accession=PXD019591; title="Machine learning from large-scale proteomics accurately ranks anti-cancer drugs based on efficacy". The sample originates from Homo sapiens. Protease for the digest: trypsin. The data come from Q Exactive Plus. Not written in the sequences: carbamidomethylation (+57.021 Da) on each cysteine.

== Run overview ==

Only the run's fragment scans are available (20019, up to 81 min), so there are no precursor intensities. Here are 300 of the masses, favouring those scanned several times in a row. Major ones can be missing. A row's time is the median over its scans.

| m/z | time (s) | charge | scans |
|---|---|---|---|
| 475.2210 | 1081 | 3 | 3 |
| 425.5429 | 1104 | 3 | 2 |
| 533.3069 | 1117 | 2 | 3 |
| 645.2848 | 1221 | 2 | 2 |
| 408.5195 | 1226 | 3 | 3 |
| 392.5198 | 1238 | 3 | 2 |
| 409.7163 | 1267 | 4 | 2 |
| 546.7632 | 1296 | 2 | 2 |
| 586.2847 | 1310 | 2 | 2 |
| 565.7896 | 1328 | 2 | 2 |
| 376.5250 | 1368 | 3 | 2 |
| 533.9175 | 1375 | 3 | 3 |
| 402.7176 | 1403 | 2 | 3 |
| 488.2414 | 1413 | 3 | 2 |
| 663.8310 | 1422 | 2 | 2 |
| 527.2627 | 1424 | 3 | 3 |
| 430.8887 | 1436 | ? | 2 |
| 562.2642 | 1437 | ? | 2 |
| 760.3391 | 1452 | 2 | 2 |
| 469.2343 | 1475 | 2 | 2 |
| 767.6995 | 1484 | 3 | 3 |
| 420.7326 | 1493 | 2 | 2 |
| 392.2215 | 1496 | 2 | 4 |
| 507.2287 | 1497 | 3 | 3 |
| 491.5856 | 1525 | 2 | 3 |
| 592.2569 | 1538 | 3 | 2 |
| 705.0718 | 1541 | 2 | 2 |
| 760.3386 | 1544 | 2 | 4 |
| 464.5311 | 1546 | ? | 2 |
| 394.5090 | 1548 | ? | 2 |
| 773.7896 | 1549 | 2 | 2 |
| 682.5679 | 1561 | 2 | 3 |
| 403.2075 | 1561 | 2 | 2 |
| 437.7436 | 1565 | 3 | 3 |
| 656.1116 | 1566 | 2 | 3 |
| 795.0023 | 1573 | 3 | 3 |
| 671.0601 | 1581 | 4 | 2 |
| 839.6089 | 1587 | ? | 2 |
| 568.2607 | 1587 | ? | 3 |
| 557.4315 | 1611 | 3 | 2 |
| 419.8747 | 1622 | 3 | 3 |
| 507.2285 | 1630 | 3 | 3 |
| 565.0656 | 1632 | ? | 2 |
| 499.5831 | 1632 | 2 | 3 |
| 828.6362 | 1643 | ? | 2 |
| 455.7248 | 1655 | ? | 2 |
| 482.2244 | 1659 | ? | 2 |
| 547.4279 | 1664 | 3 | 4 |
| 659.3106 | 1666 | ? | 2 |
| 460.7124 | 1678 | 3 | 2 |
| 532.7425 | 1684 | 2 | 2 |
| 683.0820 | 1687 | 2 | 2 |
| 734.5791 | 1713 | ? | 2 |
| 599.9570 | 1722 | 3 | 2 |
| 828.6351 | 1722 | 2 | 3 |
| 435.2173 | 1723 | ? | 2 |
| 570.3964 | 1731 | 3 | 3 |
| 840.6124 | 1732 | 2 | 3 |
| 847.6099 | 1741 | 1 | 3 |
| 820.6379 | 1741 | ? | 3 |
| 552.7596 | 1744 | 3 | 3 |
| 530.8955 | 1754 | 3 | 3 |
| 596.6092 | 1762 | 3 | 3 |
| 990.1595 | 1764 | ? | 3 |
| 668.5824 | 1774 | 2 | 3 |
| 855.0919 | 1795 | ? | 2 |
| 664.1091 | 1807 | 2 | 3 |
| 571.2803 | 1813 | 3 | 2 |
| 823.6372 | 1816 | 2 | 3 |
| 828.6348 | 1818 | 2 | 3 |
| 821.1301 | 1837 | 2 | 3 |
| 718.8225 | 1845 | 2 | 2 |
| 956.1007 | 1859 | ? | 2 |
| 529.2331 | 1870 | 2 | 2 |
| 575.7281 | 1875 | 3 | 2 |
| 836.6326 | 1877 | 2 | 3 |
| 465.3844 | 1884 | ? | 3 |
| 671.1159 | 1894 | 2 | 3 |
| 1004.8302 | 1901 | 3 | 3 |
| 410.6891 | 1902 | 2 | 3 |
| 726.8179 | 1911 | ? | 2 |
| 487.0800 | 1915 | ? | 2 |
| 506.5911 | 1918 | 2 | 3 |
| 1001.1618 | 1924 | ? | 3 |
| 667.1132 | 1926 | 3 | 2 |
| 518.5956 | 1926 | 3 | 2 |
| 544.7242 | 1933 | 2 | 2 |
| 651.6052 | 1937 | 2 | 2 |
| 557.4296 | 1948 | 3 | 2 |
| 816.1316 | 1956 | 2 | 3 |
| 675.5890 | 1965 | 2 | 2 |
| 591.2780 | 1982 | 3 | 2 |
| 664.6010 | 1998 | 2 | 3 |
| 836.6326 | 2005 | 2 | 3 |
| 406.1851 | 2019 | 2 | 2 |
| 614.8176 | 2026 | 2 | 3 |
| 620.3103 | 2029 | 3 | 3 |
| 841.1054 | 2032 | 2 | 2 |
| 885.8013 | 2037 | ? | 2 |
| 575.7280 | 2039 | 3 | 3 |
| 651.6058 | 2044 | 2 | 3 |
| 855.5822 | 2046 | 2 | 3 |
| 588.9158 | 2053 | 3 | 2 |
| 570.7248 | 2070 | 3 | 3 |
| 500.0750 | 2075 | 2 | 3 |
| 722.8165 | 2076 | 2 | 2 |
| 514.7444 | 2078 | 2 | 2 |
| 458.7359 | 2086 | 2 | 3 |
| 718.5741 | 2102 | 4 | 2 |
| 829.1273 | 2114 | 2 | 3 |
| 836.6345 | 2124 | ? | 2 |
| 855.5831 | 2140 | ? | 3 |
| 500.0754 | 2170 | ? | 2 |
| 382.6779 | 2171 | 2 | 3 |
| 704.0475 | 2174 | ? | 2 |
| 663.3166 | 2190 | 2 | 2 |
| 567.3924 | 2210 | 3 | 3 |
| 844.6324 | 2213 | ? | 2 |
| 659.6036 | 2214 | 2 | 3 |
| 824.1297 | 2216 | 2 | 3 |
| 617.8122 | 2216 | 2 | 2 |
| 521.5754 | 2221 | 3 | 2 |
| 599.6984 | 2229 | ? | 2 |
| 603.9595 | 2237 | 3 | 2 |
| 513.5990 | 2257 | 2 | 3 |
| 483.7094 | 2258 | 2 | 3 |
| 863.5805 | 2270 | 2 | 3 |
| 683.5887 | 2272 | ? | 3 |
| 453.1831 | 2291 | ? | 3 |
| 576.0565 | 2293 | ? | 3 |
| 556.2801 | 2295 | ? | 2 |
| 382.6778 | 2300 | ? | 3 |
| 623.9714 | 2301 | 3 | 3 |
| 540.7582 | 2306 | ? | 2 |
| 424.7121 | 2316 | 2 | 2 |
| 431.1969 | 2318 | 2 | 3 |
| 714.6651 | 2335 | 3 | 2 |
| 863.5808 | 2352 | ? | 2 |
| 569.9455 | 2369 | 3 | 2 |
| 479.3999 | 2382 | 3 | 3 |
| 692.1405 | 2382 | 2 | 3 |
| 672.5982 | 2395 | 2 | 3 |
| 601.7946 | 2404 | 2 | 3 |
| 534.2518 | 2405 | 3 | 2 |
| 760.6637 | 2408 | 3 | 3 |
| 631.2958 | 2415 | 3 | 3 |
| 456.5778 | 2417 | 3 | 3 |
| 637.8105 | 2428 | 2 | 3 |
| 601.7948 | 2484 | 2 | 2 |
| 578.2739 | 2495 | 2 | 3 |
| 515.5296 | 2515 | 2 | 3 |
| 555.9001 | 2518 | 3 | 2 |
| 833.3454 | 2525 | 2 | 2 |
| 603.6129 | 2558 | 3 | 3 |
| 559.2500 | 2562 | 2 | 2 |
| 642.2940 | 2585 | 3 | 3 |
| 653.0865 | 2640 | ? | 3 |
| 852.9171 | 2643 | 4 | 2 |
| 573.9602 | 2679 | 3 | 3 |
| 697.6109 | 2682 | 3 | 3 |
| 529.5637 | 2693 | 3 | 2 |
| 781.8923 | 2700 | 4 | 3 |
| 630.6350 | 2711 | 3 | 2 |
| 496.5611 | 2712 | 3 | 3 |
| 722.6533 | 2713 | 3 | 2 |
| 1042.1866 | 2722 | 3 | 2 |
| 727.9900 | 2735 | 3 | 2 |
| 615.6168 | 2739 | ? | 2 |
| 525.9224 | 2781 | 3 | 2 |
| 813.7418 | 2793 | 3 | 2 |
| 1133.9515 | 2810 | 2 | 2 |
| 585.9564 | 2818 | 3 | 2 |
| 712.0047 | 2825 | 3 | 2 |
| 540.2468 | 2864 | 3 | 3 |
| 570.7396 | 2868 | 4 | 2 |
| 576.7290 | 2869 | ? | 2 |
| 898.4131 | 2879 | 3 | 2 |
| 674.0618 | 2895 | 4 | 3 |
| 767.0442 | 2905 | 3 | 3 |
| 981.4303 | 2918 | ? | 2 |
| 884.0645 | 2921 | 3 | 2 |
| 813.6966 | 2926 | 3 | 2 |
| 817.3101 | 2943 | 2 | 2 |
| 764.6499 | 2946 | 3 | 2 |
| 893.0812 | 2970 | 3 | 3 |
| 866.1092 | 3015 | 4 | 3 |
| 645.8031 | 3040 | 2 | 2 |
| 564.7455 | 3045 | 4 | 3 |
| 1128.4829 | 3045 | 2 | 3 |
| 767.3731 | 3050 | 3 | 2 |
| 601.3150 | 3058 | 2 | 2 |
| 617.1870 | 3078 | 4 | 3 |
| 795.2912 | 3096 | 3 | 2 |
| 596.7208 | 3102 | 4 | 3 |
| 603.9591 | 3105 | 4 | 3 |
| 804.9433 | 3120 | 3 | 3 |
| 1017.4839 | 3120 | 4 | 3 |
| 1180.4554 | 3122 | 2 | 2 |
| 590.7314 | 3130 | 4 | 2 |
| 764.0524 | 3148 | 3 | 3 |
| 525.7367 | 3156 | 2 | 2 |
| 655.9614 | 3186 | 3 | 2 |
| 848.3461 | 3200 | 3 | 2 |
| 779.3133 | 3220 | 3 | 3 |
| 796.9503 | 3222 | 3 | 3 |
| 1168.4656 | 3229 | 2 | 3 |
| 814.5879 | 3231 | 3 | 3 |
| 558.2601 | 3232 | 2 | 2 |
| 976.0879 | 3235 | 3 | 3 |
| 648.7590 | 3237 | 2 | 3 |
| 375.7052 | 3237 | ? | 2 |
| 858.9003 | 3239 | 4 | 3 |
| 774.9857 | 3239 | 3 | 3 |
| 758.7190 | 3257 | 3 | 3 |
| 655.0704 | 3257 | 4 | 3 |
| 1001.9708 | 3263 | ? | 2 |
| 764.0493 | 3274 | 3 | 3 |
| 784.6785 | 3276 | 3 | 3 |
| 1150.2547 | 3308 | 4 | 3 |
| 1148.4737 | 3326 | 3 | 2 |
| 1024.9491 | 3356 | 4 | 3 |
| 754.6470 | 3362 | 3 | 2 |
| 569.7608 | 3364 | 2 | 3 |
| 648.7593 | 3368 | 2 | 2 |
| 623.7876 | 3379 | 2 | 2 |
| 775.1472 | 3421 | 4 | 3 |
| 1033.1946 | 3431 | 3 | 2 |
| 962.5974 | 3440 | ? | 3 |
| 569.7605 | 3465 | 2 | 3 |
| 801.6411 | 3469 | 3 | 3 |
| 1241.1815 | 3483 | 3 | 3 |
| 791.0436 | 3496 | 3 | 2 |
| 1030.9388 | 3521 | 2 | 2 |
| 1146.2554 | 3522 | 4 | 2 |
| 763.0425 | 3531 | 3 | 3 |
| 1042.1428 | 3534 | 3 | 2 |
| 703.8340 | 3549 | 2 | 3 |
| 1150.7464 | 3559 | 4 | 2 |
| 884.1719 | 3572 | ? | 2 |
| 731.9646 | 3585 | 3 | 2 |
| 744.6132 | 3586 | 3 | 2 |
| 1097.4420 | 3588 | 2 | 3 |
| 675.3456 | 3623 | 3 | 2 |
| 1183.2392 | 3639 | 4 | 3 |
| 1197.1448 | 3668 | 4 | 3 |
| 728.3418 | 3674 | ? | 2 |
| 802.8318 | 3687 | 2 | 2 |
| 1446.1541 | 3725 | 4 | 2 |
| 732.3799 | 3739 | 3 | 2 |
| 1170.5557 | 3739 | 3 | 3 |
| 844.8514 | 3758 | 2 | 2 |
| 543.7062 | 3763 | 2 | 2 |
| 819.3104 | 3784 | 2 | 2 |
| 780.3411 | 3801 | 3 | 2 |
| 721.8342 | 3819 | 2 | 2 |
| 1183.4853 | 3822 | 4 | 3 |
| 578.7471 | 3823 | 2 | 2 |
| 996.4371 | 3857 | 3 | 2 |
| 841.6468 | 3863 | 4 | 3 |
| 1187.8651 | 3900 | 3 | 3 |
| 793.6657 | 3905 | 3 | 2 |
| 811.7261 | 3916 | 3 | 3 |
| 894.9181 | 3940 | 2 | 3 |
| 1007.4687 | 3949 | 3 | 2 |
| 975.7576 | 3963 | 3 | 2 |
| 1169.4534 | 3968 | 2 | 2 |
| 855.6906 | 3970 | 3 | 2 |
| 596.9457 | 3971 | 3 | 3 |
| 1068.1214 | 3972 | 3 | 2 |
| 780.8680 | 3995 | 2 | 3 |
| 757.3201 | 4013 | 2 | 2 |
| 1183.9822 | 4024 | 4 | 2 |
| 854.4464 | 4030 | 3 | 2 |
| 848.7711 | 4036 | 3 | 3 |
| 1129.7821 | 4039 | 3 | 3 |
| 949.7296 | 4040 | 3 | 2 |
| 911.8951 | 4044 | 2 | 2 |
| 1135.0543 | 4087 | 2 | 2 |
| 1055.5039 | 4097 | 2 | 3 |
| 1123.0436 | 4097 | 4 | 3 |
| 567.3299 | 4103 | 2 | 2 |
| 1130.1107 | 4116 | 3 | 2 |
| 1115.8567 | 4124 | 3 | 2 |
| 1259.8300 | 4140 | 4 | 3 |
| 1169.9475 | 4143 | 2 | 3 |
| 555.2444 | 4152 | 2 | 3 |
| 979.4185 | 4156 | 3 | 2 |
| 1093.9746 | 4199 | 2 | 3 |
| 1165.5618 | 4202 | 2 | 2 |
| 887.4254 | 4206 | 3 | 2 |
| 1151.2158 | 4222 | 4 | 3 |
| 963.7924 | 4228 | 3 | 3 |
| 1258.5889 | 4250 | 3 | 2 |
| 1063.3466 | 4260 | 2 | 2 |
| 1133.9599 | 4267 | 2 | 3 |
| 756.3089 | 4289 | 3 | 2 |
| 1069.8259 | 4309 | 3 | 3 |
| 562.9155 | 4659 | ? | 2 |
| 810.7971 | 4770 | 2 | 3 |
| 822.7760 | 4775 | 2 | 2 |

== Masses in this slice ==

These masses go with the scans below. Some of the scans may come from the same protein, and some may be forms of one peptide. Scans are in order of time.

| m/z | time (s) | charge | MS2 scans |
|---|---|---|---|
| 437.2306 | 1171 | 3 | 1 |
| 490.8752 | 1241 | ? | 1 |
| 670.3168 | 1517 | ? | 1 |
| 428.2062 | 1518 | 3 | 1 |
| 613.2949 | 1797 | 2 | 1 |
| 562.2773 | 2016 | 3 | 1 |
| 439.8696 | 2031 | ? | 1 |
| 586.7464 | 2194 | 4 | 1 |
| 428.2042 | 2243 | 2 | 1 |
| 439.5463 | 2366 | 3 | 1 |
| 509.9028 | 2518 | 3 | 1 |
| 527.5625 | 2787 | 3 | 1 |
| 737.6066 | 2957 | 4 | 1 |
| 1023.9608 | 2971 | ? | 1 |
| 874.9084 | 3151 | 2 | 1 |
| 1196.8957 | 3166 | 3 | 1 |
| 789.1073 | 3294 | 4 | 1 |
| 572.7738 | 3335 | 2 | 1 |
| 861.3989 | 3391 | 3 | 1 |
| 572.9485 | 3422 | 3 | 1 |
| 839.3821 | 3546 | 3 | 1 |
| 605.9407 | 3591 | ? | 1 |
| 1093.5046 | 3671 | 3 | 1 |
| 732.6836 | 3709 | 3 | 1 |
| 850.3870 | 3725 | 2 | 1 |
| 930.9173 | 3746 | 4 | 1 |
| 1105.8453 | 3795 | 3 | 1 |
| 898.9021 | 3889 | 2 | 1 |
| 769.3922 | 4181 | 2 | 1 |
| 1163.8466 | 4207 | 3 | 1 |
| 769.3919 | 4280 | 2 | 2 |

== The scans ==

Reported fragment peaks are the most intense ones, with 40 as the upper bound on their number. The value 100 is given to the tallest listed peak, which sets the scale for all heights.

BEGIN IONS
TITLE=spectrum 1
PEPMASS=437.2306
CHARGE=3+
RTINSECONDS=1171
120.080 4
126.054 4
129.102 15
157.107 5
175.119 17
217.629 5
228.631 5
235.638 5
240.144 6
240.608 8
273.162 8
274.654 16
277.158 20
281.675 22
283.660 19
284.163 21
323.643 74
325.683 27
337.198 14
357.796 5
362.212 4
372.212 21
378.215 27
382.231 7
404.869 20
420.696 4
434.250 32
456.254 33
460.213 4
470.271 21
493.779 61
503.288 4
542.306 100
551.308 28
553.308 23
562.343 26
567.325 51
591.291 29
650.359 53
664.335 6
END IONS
Rank 1: KPPRT[+79.9663]PPPPSR
How sure: 0.99
From: Kinase suppressor of Ras 1 (KSR1, Q8IVT5)
Peak annotations:
y1-18 157.107
y1 175.119
y4^2 228.631
y5^2 277.158
b5-98^2 281.675
y6^2 325.683
y4 456.254
y9-98^2 493.779
y10-98^2 542.306
y5 553.308
b5-98 562.343
y10^2 591.291
y6 650.359

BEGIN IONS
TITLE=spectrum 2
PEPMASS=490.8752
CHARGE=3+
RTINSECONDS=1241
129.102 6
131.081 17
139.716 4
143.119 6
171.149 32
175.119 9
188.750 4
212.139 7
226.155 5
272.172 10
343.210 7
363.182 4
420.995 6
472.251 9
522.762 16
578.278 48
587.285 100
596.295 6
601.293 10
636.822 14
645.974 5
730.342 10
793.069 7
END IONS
Rank 1: KT[+79.9663]SQSEEEEAPR
How sure: 0.35
Could also be: KTSQS[+79.9663]EEEEAPR (0.30); KTS[+79.9663]QSEEEEAPR (0.30)
From: [F-actin]-monooxygenase MICAL3 (MICAL3, Q7RTP6)
Peak annotations, assuming the first:
y1 175.119
b2-98 212.139
y2 272.172
y3 343.210
y4 472.251
y5 601.293
y6 730.342

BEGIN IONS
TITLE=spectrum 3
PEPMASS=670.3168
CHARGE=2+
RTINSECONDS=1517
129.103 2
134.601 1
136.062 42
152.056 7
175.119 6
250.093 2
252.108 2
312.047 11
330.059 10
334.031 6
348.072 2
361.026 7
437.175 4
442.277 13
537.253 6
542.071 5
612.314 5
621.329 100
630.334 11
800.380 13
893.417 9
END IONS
Rank 1: GGHERPPS[+79.9663]PGLR
How sure: 0.90
From: Pleckstrin homology-like domain family B member 1 (PHLDB1, Q86UU1)
Peak annotations:
y1 175.119
b3 252.108
y4 442.277
b5 537.253
p-98^2 621.329
b8-98 800.380

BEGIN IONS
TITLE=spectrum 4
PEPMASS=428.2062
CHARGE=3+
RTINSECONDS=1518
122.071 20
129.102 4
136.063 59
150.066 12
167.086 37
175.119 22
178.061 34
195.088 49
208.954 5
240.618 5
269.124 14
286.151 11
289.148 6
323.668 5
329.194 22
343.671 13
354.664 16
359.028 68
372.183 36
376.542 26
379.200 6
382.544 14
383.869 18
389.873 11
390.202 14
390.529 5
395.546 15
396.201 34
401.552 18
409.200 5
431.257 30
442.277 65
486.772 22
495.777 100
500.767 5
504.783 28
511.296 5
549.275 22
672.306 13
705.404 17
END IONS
Against scan 3, the neutral mass is about 57.02 Da lighter. Shared peaks include that scan's y1 and y4. Shifted by that mass: scan 3's b3 to 195.088 (b2 here).
Rank 1: GHERPPS[+79.9663]PGLR
How sure: 0.99
From: Pleckstrin homology-like domain family B member 1 (PHLDB1, Q86UU1)
Peak annotations:
y1 175.119
b2 195.088
b4^2 240.618
b5^2 289.148
b7-98^2 372.183
p-98^3 395.546
y10^3 409.200
y8-98^2 431.257
y4 442.277
y9-98^2 495.777
y5-98 511.296
y7-98 705.404

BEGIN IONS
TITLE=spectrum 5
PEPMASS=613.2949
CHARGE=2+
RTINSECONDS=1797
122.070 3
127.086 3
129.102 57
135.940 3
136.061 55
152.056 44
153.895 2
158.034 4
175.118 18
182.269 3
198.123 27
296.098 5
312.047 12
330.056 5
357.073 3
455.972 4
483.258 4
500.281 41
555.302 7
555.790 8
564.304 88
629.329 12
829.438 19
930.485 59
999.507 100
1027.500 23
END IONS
Rank 1: KS[+79.9663]TSLEPVER
How sure: 0.98
From: Actin filament-associated protein 1-like 2 (AFAP1L2, Q8N4X5)
Peak annotations:
y1 175.118
b2-98 198.123
b2 296.098
y4-17 483.258
y4 500.281
p-98^2 564.304
y7 829.438
y8 930.485
y9-98 999.507

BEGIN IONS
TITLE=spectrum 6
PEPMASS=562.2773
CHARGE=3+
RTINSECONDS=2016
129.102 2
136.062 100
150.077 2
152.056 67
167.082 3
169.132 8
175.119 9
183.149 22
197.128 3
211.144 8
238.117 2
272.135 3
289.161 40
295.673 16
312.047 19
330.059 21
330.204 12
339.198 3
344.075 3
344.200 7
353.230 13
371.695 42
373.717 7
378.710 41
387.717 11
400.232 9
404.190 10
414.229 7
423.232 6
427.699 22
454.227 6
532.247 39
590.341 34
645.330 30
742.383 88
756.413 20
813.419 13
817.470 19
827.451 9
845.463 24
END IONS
Rank 1: PVRPAS[+79.9663]PSAPLQDNR
How sure: 0.99
From: Filamin A-interacting protein 1-like (FILIP1L, Q4L180)
Peak annotations:
a2 169.132
y1 175.119
int(PL-28) 183.149
b2 197.128
int(PL) 211.144
y2-17 272.135
y2 289.161
b6-98^2 295.673
b7-98^2 344.200
b3 353.230
y6^2 371.695
b8-98^2 387.717
y3 404.190
b9-98^2 423.232
b8-18^2 427.699
int(PLQD) 454.227
y4 532.247
b6-98 590.341
y5 645.330
y6 742.383
y7 813.419
b9-98 845.463

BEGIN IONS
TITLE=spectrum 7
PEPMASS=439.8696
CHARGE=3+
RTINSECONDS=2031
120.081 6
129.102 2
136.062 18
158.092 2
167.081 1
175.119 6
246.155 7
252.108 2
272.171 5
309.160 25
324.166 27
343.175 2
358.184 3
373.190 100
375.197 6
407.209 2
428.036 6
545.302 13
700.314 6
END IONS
Rank 1: HNGSLS[+79.9663]PGLEAR
How sure: 0.80
Could also be: HNGS[+79.9663]LSPGLEAR (0.10)
From: 182 kDa tankyrase-1-binding protein (TNKS1BP1, Q9C0C2)
Peak annotations, assuming the first:
y1-17 158.092
y1 175.119
y2 246.155
b2 252.108
y3 375.197
p-98^3 407.209
y5 545.302

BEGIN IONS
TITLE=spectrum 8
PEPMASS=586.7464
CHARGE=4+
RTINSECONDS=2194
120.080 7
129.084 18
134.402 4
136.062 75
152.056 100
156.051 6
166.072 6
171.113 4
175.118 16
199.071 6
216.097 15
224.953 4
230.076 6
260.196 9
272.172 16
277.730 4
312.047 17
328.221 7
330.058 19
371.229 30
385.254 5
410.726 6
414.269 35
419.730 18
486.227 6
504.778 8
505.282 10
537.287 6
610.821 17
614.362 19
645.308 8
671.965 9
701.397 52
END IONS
Rank 1: TNSS[+79.9663]DSERS[+79.9663]PDLGHSTQIPR
How sure: 0.25
Could also be: TNS[+79.9663]SDSERS[+79.9663]PDLGHSTQIPR (0.25); TNSSDS[+79.9663]ERS[+79.9663]PDLGHSTQIPR (0.20); TNS[+79.9663]S[+79.9663]DSERSPDLGHSTQIPR (0.05)
From: Phosphofurin acidic cluster sorting protein 1 (PACS1, Q6VY07), if the peptide is right
Peak annotations, assuming the first:
y1 175.118
b2-17 199.071
b2 216.097
y2 272.172
y3 385.254
y7-18^2 410.726
y7^2 419.730
y9^2 504.778
y11^2 610.821
y5 614.362
y6 701.397

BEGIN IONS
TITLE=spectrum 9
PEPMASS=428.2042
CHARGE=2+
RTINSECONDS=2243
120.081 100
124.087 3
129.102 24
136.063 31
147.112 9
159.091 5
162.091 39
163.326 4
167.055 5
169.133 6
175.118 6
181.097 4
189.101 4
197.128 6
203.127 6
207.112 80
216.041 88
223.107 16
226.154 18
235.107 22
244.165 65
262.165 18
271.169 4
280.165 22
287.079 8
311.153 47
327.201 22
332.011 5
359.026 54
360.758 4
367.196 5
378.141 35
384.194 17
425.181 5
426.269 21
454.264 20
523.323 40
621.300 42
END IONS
Rank 1: FSPVT[+79.9663]PK
How sure: 0.98
From: Zyxin (ZYX, Q15942)
Peak annotations:
imm F 120.081
y1-18 129.102
y1 147.112
int(PV-28) 169.133
int(PV) 197.128
a2 207.112
y2-18 226.154
b2 235.107
y2 244.165
y5-98^2 262.165
y5^2 311.153
y3-98 327.201
int(PVT[+79.9663]) 378.141
y3 425.181
y4-98 426.269
y5-98 523.323
y5 621.300

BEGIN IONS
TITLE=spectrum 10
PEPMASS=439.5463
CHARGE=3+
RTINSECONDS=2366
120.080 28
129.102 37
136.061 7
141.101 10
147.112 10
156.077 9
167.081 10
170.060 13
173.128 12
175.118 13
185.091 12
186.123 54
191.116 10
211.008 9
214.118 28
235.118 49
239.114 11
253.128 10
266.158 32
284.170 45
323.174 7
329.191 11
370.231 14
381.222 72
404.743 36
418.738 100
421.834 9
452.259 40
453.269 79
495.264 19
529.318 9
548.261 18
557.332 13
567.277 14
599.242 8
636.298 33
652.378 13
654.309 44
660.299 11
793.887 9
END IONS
Rank 1: S[+79.9663]PTLGESLAPHK
How sure: 0.60
Could also be: SPT[+79.9663]LGESLAPHK (0.40)
From: Pleckstrin homology-like domain family B member 1 (PHLDB1, Q86UU1)
Peak annotations, assuming the first:
y1-18 129.102
y1 147.112
b2-98 167.081
y3^2 191.116
y2-18 266.158
y2 284.170
y3 381.222
y4 452.259
b6-98 567.277
y6 652.378
b7-98 654.309

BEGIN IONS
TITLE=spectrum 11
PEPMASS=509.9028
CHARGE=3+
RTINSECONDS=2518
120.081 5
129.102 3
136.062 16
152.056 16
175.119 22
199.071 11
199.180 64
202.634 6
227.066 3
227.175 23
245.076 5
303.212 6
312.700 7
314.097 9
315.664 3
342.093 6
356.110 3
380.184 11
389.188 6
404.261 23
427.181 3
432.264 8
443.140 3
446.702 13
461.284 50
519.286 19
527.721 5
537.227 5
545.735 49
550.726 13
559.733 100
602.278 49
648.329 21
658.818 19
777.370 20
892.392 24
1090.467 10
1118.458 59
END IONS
Rank 1: LLLS[+79.9663]EDEEDTKR
How sure: 0.99
From: Eukaryotic translation initiation factor 3 subunit C-like protein (EIF3CL, B5ME19) (or a close relative)
Peak annotations:
y1 175.119
a2 199.180
y3^2 202.634
int(ED-18) 227.066
b2 227.175
int(ED) 245.076
y2 303.212
y5-18^2 315.664
y6-18^2 380.184
y6^2 389.188
y3 404.261
y7^2 446.702
y4 519.286
y9-98^2 545.735
y10-98^2 602.278
y5 648.329
y11-98^2 658.818
y6 777.370
y7 892.392
y9-98 1090.467

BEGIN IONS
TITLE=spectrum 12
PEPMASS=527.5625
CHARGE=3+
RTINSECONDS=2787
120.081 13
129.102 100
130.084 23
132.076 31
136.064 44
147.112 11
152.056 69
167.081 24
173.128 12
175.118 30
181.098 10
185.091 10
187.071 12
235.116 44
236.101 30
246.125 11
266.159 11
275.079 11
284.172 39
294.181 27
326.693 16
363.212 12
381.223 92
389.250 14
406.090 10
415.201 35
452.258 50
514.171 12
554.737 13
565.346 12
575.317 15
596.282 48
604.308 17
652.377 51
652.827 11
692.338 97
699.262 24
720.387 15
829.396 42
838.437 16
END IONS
Rank 1: S[+79.9663]PS[+79.9663]PTLGESLAPHK
How sure: 0.95
From: Pleckstrin homology-like domain family B member 1 (PHLDB1, Q86UU1)
Peak annotations:
y1-18 129.102
y1-17 130.084
y1 147.112
b2-98 167.081
y2-18 266.159
y2 284.172
y6^2 326.693
y3-18 363.212
y3 381.223
y4 452.258
y5 565.346
y11^2 575.317
y6 652.377
y8 838.437

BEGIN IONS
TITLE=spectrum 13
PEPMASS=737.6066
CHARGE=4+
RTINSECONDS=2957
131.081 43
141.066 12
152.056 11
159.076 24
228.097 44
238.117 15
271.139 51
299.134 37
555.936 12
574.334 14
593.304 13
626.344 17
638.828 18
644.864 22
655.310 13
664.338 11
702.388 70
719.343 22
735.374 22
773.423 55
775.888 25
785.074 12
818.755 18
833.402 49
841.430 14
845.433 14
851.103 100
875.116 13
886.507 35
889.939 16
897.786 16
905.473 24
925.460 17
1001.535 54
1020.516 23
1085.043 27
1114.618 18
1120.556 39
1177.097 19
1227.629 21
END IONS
Rank 1: SAS[+79.9663]APTLAETEKETAEHLDLAGASSRPK
How sure: 0.90
Could also be: S[+79.9663]ASAPTLAETEKETAEHLDLAGASSRPK (0.10)
From: a variant or close relative of Liprin-beta-1 (PPFIBP1, Q86W92)
Peak annotations, assuming the first:
a2 131.081
b2-18 141.066
b2 159.076
b3-98 228.097
b4-98 299.134
y5 574.334
y12^2 626.344
y7 702.388
y8 773.423
y22^3 785.074
y23^3 818.755
y16^2 841.430
y24^3 851.103
y9 886.507
y17^2 905.473
y10 1001.535
y19^2 1020.516
y20^2 1085.043
y11 1114.618
y21^2 1120.556
y22^2 1177.097
y23^2 1227.629

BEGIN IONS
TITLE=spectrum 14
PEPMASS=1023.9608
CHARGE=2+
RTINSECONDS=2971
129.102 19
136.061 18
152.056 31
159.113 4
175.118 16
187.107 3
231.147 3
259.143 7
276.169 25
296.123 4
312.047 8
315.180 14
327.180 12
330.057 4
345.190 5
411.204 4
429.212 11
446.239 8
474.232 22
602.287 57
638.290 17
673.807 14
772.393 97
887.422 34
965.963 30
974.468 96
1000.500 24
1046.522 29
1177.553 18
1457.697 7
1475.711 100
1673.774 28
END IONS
Rank 1: KFS[+79.9663]EPNTYIDGLPSQDR
How sure: 0.98
From: Actin filament-associated protein 1-like 2 (AFAP1L2, Q8N4X5)
Peak annotations:
y1 175.118
b2-17 259.143
b2 276.169
b3-98 345.190
b4-98 474.232
y5 602.287
y7 772.393
y8 887.422
y9 1000.500
b10-98 1177.553
y13-18 1457.697
y13 1475.711
y15-98 1673.774

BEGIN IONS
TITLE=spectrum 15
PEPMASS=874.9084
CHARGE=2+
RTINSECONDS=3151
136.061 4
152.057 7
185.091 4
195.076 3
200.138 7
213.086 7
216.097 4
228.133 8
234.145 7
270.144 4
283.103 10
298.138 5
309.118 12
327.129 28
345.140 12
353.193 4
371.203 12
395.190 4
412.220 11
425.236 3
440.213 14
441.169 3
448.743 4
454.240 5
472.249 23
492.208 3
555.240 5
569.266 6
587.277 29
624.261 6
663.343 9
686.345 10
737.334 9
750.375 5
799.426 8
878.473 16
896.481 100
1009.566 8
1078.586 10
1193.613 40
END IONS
Rank 1: ETNLDS[+79.9663]LPLVDTHSK
How sure: 0.99
From: Vimentin (VIM, P08670)
Peak annotations:
int(NL-28) 200.138
b2-18 213.086
int(TN) 216.097
int(NL) 228.133
y2 234.145
b3-18 327.129
b3 345.140
y3-18 353.193
y3 371.203
int(PLVD) 425.236
b4-18 440.213
int(DTHS) 441.169
y8^2 448.743
y4-18 454.240
y4 472.249
b5-18 555.240
y5-18 569.266
y5 587.277
int(PLVDTH) 663.343
y6 686.345
y7 799.426
y8-18 878.473
y8 896.481
y9 1009.566
y10-98 1078.586
y11-98 1193.613

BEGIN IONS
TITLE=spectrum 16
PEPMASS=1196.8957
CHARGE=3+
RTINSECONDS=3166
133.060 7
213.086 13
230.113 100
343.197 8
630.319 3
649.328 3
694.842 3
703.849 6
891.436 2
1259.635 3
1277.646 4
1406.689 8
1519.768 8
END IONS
Rank 1: VTPDHVQNTATLEITSPTTES[+79.9663]PHSYTSTAVIPN
How sure: 0.30
Could also be: VTPDHVQNTATLEITS[+79.9663]PTTESPHSYTSTAVIPN (0.25); VTPDHVQNTATLEITSPTTESPHSYTS[+79.9663]TAVIPN (0.05); VTPDHVQNTATLEITSPTTESPHS[+79.9663]YTSTAVIPN (0.05)
From: Filamin A-interacting protein 1-like (FILIP1L, Q4L180), if the peptide is right
Peak annotations, assuming the first:
y1 133.060
y2-17 213.086
y2 230.113
y3 343.197
b12-18^2 630.319
b6 649.328
b13-18^2 694.842
b13^2 703.849
b8 891.436
b12-18 1259.635
b12 1277.646
b13 1406.689
b14 1519.768

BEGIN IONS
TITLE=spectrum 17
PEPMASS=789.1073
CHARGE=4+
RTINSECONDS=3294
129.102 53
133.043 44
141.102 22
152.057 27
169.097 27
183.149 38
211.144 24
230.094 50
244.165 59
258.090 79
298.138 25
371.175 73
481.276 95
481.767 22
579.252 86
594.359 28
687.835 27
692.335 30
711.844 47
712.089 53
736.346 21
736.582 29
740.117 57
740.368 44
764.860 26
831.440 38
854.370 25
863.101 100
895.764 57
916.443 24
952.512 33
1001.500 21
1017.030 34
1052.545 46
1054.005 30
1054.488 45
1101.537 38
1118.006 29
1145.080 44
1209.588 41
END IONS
Rank 1: LPCPAEGEAELELRVS[+79.9663]EDEEKLPAS[+79.9663]PK
How sure: 0.90
From: [F-actin]-monooxygenase MICAL3 (MICAL3, Q7RTP6)
Peak annotations:
y1-18 129.102
imm C(cam) 133.043
a2 183.149
b2 211.144
y2 244.165
int(PAE) 298.138
b3 371.175
y5-98 481.276
y5 579.252
y6-98 594.359
y6 692.335
b8 854.370
y17-98^2 1001.500
y19-98^2 1101.537

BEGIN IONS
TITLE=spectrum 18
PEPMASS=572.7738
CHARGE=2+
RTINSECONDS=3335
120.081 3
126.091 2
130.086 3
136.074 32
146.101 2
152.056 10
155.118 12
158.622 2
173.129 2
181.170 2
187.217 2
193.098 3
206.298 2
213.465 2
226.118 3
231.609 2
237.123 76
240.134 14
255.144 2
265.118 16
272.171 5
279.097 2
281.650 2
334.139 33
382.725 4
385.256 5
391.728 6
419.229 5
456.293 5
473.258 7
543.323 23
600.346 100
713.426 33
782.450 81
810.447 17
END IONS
Rank 1: TYS[+79.9663]LGSALRP
How sure: 0.99
From: Vimentin (VIM, P08670)
Peak annotations:
imm Y 136.074
a2 237.123
y2-17 255.144
b2 265.118
y2 272.171
b3-98 334.139
y3 385.256
y8-98^2 391.728
y4 456.293
y9-98^2 473.258
y5 543.323
y6 600.346
y7 713.426
y8-98 782.450

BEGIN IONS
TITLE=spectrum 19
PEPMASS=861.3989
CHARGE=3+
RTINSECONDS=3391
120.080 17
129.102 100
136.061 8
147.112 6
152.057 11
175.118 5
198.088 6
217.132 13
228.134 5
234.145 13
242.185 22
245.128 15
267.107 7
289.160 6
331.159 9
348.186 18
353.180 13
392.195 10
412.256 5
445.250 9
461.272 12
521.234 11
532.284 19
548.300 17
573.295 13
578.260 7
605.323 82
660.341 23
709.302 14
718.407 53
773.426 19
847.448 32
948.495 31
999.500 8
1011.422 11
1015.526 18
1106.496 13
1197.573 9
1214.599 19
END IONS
Rank 1: LKPFFEGMSQSS[+79.9663]SQTEIGSLNSK
How sure: 0.25
Could also be: LKPFFEGMSQSSS[+79.9663]QTEIGSLNSK (0.25); LKPFFEGMSQS[+79.9663]SSQTEIGSLNSK (0.25); LKPFFEGMS[+79.9663]QSSSQTEIGSLNSK (0.20)
From: Phosphofurin acidic cluster sorting protein 1 (PACS1, Q6VY07)
Peak annotations, assuming the first:
imm F 120.080
y1-18 129.102
y1 147.112
int(PF-28) 217.132
int(LN) 228.134
y2 234.145
b2 242.185
int(PF) 245.128
y3-17 331.159
y3 348.186
int(PFF) 392.195
y4 461.272
int(PFFE) 521.234
y5 548.300
y11-18^2 573.295
int(PFFEG) 578.260
y6 605.323
int(PFFEGM) 709.302
y7 718.407
y8 847.448
y9 948.495

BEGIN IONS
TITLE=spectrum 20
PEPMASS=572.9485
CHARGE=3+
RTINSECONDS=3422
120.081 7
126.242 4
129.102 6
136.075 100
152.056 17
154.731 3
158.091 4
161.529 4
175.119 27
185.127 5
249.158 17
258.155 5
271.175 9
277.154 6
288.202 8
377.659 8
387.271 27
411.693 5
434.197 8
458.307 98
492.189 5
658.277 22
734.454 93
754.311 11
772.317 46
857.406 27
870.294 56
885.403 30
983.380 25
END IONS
Rank 1: RTS[+79.9663]SEDNLYLAVLR
How sure: 0.50
Could also be: RTSS[+79.9663]EDNLYLAVLR (0.45)
From: Isoform 4 of Plectin (PLEC, Q15149-4)
Peak annotations, assuming the first:
imm Y 136.075
y1-17 158.091
y1 175.119
int(LA) 185.127
int(LY-28) 249.158
b2 258.155
y2-17 271.175
int(LY) 277.154
y2 288.202
y3 387.271
y4 458.307
b8^2 492.189
b6-98 658.277
y6 734.454
b7-98 772.317
b7 870.294
b8-98 885.403
b8 983.380

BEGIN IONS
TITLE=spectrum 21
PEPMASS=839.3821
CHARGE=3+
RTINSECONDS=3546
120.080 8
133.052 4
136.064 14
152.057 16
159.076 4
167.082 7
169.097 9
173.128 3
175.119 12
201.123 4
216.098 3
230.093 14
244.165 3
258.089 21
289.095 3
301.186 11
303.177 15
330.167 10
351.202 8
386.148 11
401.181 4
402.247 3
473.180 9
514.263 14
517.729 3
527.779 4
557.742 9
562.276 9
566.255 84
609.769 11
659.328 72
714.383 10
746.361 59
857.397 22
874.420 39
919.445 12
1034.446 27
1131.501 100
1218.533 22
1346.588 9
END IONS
Rank 1: LS[+79.9663]PAYSLGSLTGASPCQSPCVQR
How sure: 0.45
Could also be: LSPAYSLGS[+79.9663]LTGASPCQSPCVQR (0.20); LSPAYSLGSLT[+79.9663]GASPCQSPCVQR (0.15); LSPAYS[+79.9663]LGSLTGASPCQSPCVQR (0.15)
From: Pleckstrin homology-like domain family B member 1 (PHLDB1, Q86UU1)
Peak annotations, assuming the first:
int(TG) 159.076
int(PA) 169.097
int(SL-28) 173.128
y1 175.119
int(SL) 201.123
int(QS) 216.098
int(PC-28) 230.093
int(PC) 258.089
int(CQ) 289.095
y2 303.177
y5^2 330.167
b4-98 351.202
int(PCQ) 386.148
y3 402.247
int(SPCQ) 473.180
b5-98 514.263
y8^2 517.729
y9-17^2 557.742
y4 562.276
y9^2 566.255
y10^2 609.769
y5 659.328
b7-98 714.383
y6 746.361
y7-17 857.397
y7 874.420
y8 1034.446
y9 1131.501
y10 1218.533
y12 1346.588

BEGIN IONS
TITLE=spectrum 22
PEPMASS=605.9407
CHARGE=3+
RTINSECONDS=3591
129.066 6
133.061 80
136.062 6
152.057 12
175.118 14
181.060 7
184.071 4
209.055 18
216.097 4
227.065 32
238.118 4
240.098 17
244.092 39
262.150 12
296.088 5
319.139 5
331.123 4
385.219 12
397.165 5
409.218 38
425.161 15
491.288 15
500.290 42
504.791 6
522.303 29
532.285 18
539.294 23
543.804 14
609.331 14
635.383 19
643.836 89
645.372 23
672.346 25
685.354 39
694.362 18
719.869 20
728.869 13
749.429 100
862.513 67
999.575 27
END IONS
Rank 1: DQSTS[+79.9663]MSHINLLFSR
How sure: 0.95
From: Protein FAM171A1 (FAM171A1, Q5VUB5)
Peak annotations:
y1 175.118
a2 216.097
b2-17 227.065
b2 244.092
y2 262.150
b3 331.123
y3 409.218
y8-18^2 491.288
y8^2 500.290
y4 522.303
y9^2 543.804
y10^2 609.331
y5 635.383
y11-98^2 643.836
y12-98^2 694.362
y6 749.429
y7 862.513
y8 999.575

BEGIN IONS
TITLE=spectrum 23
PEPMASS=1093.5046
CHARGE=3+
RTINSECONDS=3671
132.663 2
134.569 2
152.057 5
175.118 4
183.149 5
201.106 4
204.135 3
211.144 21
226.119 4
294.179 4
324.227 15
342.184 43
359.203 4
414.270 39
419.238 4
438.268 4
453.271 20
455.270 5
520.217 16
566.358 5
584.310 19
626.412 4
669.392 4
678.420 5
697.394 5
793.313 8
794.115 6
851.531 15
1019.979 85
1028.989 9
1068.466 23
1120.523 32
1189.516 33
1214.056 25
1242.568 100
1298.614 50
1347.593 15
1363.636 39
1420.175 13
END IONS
Rank 1: MPLLELGGETTPPLSTERSPEAVGS[+79.9663]ECPSR via the M+1 peak
How sure: 0.50
Could also be: MPLLELGGETTPPLSTERS[+79.9663]PEAVGSECPSR via the M+1 peak (0.30); MPLLELGGETTPPLS[+79.9663]TERSPEAVGSECPSR via the M+1 peak (0.05)
From: Beta/gamma crystallin domain-containing protein 1 (CRYBG1, Q9Y4K1)
Peak annotations, assuming the first:
y1 175.118
a2 201.106
int(PLL) 324.227
b3 342.184
y3 359.203
int(PLLE) 453.271
b4 455.270
b5 584.310
b6 697.394
y19^2 1068.466
y21-98^2 1120.523
y25-98^2 1298.614
y25^2 1347.593

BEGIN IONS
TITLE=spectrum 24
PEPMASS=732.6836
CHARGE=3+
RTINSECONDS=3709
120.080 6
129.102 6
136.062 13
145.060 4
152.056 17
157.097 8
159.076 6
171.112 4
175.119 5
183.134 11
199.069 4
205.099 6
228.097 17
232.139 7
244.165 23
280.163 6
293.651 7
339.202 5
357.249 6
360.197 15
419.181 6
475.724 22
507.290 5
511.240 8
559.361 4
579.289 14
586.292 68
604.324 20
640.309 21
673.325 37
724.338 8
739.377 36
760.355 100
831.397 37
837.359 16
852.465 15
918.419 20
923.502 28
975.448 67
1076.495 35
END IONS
Rank 1: T[+79.9663]MSPIQVLAVTGSASSPEQGR
How sure: 0.50
Could also be: TMS[+79.9663]PIQVLAVTGSASSPEQGR (0.50)
From: Filamin A-interacting protein 1-like (FILIP1L, Q4L180)
Peak annotations, assuming the first:
int(GS) 145.060
int(TG) 159.076
int(AV) 171.112
y1 175.119
y2 232.139
y5^2 293.651
int(PIQ) 339.202
y3 360.197
y12-18^2 579.289
y5 586.292
b6-98 640.309
y6 673.325
b7-98 739.377
y7 760.355
y8 831.397
b7 837.359
b8-98 852.465
y9 918.419
b9-98 923.502
y10 975.448
y11 1076.495

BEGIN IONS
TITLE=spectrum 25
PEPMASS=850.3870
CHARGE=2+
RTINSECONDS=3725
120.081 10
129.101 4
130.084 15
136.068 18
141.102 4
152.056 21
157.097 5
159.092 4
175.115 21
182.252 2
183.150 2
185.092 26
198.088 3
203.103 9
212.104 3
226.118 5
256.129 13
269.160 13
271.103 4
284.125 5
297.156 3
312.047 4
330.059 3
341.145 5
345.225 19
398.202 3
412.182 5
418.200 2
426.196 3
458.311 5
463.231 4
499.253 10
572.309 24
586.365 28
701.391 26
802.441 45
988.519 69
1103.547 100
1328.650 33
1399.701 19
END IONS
Rank 1: TTAGS[+79.9663]VDWTDQLGLR
How sure: 0.99
From: 182 kDa tankyrase-1-binding protein (TNKS1BP1, Q9C0C2)
Peak annotations:
imm W 159.092
b2-18 185.092
b2 203.103
b3-18 256.129
y3 345.225
y4 458.311
b6-98 499.253
y5 586.365
y6 701.391
y7 802.441
y8 988.519
y9 1103.547
y12-98 1328.650
y13-98 1399.701

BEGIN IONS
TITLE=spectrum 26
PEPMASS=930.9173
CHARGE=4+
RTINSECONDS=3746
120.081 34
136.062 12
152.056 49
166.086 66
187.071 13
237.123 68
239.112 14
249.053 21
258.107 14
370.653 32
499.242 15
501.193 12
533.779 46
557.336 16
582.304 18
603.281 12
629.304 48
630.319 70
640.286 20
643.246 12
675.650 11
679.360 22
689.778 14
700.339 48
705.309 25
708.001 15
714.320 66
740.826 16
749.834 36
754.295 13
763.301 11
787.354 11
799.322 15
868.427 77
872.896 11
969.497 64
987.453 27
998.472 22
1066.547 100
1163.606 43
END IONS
Rank 1: no peptide assigned

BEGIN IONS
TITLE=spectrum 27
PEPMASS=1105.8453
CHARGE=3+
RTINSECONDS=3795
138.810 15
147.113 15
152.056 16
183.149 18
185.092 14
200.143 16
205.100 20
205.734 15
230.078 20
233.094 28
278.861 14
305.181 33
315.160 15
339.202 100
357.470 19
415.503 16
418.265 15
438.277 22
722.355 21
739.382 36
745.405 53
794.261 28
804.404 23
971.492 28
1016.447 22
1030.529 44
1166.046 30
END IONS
Rank 1: TMS[+79.9663]PIQVLAVTGSASSPEQGRS[+79.9663]PEPTEISAK
How sure: 0.45
Could also be: TMSPIQVLAVTGSASS[+79.9663]PEQGRS[+79.9663]PEPTEISAK (0.20); TMS[+79.9663]PIQVLAVTGSASS[+79.9663]PEQGRSPEPTEISAK (0.05)
From: Filamin A-interacting protein 1-like (FILIP1L, Q4L180), if the peptide is right
Peak annotations, assuming the first:
y1 147.113
a2 205.100
b2 233.094
y3 305.181
int(PIQ) 339.202
y4 418.265
b7-98 739.382
y7 745.405
y15-98^2 804.404
y9 971.492

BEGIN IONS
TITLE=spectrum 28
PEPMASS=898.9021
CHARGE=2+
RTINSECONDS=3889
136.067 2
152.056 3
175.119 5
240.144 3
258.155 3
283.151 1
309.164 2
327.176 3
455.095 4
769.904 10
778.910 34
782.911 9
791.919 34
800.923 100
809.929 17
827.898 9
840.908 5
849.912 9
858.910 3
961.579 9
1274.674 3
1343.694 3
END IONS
Rank 1: RTS[+79.9663]S[+79.9663]EDNLYLAVLR
How sure: 0.80
Could also be: RT[+79.9663]SS[+79.9663]EDNLYLAVLR (0.05)
From: Isoform 4 of Plectin (PLEC, Q15149-4)
Peak annotations, assuming the first:
y1 175.119
b2-18 240.144
b2 258.155
b3-98 327.176
p-98^2 849.912
y8 961.579
y11-98 1274.674

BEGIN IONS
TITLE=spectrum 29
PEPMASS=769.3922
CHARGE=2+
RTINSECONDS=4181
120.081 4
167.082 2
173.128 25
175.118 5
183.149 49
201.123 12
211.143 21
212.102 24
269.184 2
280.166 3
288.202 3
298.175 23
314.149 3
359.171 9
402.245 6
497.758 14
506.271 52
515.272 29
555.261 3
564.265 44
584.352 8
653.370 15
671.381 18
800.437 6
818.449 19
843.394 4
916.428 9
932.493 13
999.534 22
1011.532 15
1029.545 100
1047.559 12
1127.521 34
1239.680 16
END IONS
Rank 1: SLPLPNFSS[+79.9663]LNLR
How sure: 0.95
Could also be: SLPLPNFS[+79.9663]SLNLR (0.05)
From: Vimentin (VIM, P08670)
Peak annotations, assuming the first:
imm F 120.081
a2 173.128
y1 175.118
int(LP-28) 183.149
b2 201.123
int(LP) 211.143
int(PN) 212.102
b3-18 280.166
y2 288.202
b3 298.175
int(PNF) 359.171
y3 402.245
y9-98^2 515.272
y9-18^2 555.261
y9^2 564.265
y5-98 584.352
y6-98 671.381
y7-98 818.449
y7 916.428
y8-98 932.493
y9-98 1029.545
y9 1127.521
y11-98 1239.680

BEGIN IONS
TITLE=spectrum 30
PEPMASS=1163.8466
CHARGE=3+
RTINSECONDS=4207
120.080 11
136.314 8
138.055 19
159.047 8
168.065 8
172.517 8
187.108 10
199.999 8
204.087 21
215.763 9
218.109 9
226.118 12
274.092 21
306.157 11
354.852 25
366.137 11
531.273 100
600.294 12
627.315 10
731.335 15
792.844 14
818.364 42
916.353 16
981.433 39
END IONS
Rank 1: VSQTPIAAGTGPNFSLSDLESSSYYSMS[+79.9663]PGAMR via the M+1 peak
How sure: 0.60
From: Nuclear factor 1 A-type (NFIA, Q12857), if the peptide is right
Peak annotations:
imm F 120.080
b2 187.108
int(PGA) 226.118
y2 306.157
y5 531.273
y6-98 600.294
y7-98 731.335
y8-98 818.364
y8 916.353
y9-98 981.433

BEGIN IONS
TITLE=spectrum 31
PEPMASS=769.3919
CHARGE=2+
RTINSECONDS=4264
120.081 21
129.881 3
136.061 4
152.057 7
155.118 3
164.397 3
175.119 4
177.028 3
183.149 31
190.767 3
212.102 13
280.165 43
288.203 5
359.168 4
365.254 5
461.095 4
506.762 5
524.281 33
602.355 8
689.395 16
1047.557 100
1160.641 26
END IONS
Rank 1: S[+79.9663]LPLPNFSSLNLR
How sure: 0.99
From: Vimentin (VIM, P08670)
Peak annotations:
imm F 120.081
y1 175.119
int(PN) 212.102
b3-98 280.165
y2 288.203
int(PNF) 359.168
y9^2 524.281
y5 602.355
y6 689.395
y9 1047.557
y10 1160.641

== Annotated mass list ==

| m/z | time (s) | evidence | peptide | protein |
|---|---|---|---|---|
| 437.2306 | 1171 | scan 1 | KPPRT[+79.9663]PPPPSR | KSR1 |
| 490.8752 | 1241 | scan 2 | KT[+79.9663]SQSEEEEAPR (site uncertain) | MICAL3 |
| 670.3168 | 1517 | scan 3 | GGHERPPS[+79.9663]PGLR | PHLDB1 |
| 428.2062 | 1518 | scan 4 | GHERPPS[+79.9663]PGLR | PHLDB1 |
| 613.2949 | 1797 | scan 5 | KS[+79.9663]TSLEPVER | AFAP1L2 |
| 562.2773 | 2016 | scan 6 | PVRPAS[+79.9663]PSAPLQDNR | FILIP1L |
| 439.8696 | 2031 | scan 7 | HNGSLS[+79.9663]PGLEAR (site uncertain) | TNKS1BP1 |
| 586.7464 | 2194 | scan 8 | TNSS[+79.9663]DSERS[+79.9663]PDLGHSTQIPR (only a guess) | PACS1, if the peptide is right |
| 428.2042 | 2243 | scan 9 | FSPVT[+79.9663]PK | ZYX |
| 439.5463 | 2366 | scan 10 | S[+79.9663]PTLGESLAPHK (site uncertain) | PHLDB1 |
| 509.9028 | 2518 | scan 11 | LLLS[+79.9663]EDEEDTKR | EIF3CL (or a close relative) |
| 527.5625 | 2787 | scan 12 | S[+79.9663]PS[+79.9663]PTLGESLAPHK | PHLDB1 |
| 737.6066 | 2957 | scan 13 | SAS[+79.9663]APTLAETEKETAEHLDLAGASSRPK (site uncertain) | a variant or close relative of PPFIBP1 |
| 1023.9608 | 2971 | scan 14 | KFS[+79.9663]EPNTYIDGLPSQDR | AFAP1L2 |
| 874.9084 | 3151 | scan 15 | ETNLDS[+79.9663]LPLVDTHSK | VIM |
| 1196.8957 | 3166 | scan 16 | VTPDHVQNTATLEITSPTTES[+79.9663]PHSYTSTAVIPN (only a guess) | FILIP1L, if the peptide is right |
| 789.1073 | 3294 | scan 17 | LPCPAEGEAELELRVS[+79.9663]EDEEKLPAS[+79.9663]PK | MICAL3 |
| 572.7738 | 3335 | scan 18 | TYS[+79.9663]LGSALRP | VIM |
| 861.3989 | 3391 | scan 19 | LKPFFEGMSQSS[+79.9663]SQTEIGSLNSK (site uncertain) | PACS1 |
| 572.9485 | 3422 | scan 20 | RTS[+79.9663]SEDNLYLAVLR (site uncertain) | PLEC |
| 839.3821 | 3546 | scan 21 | LS[+79.9663]PAYSLGSLTGASPCQSPCVQR (site uncertain) | PHLDB1 |
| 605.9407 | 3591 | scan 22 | DQSTS[+79.9663]MSHINLLFSR | FAM171A1 |
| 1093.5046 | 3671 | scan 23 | MPLLELGGETTPPLSTERSPEAVGS[+79.9663]ECPSR via the M+1 peak (site uncertain) | CRYBG1 |
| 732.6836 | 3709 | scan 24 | T[+79.9663]MSPIQVLAVTGSASSPEQGR (site uncertain) | FILIP1L |
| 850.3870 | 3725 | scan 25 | TTAGS[+79.9663]VDWTDQLGLR | TNKS1BP1 |
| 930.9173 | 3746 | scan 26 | not assigned | - |
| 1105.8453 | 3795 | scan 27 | TMS[+79.9663]PIQVLAVTGSASSPEQGRS[+79.9663]PEPTEISAK (only a guess) | FILIP1L, if the peptide is right |
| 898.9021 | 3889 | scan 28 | RTS[+79.9663]S[+79.9663]EDNLYLAVLR (site uncertain) | PLEC |
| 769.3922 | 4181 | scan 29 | SLPLPNFSS[+79.9663]LNLR (site uncertain) | VIM |
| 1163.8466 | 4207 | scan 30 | VSQTPIAAGTGPNFSLSDLESSSYYSMS[+79.9663]PGAMR via the M+1 peak (uncertain) | NFIA, if the peptide is right |
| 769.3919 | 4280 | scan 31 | S[+79.9663]LPLPNFSSLNLR | VIM |

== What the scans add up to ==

- Scans 2 and 17: 2 peptides of [F-actin]-monooxygenase MICAL3 (MICAL3, Q7RTP6). These scans cover residues 683-694 and 1119-1145 of its 2002 residues.
- Scans 3, 4, 10, 12 and 21: 5 peptides of Pleckstrin homology-like domain family B member 1 (PHLDB1, Q86UU1). These scans cover residues 317-328, 518-531 and 538-560 of its 1377 residues.
- Scans 5 and 14: 2 peptides of Actin filament-associated protein 1-like 2 (AFAP1L2, Q8N4X5). These scans cover residues 343-352 and 482-498 of its 818 residues.
- Scans 6 and 24: 2 peptides of Filamin A-interacting protein 1-like (FILIP1L, Q4L180). These scans cover residues 998-1018 and 1077-1091 of its 1135 residues. Scans 16 and 27 may belong here too.
- Scans 7 and 25: 2 peptides of 182 kDa tankyrase-1-binding protein (TNKS1BP1, Q9C0C2). These scans cover residues 1154-1168 and 1380-1391 of its 1729 residues.
- Scans 15, 18, 29 and 31: 3 peptides of Vimentin (VIM, P08670). These scans cover residues 37-46 and 412-439 of its 466 residues.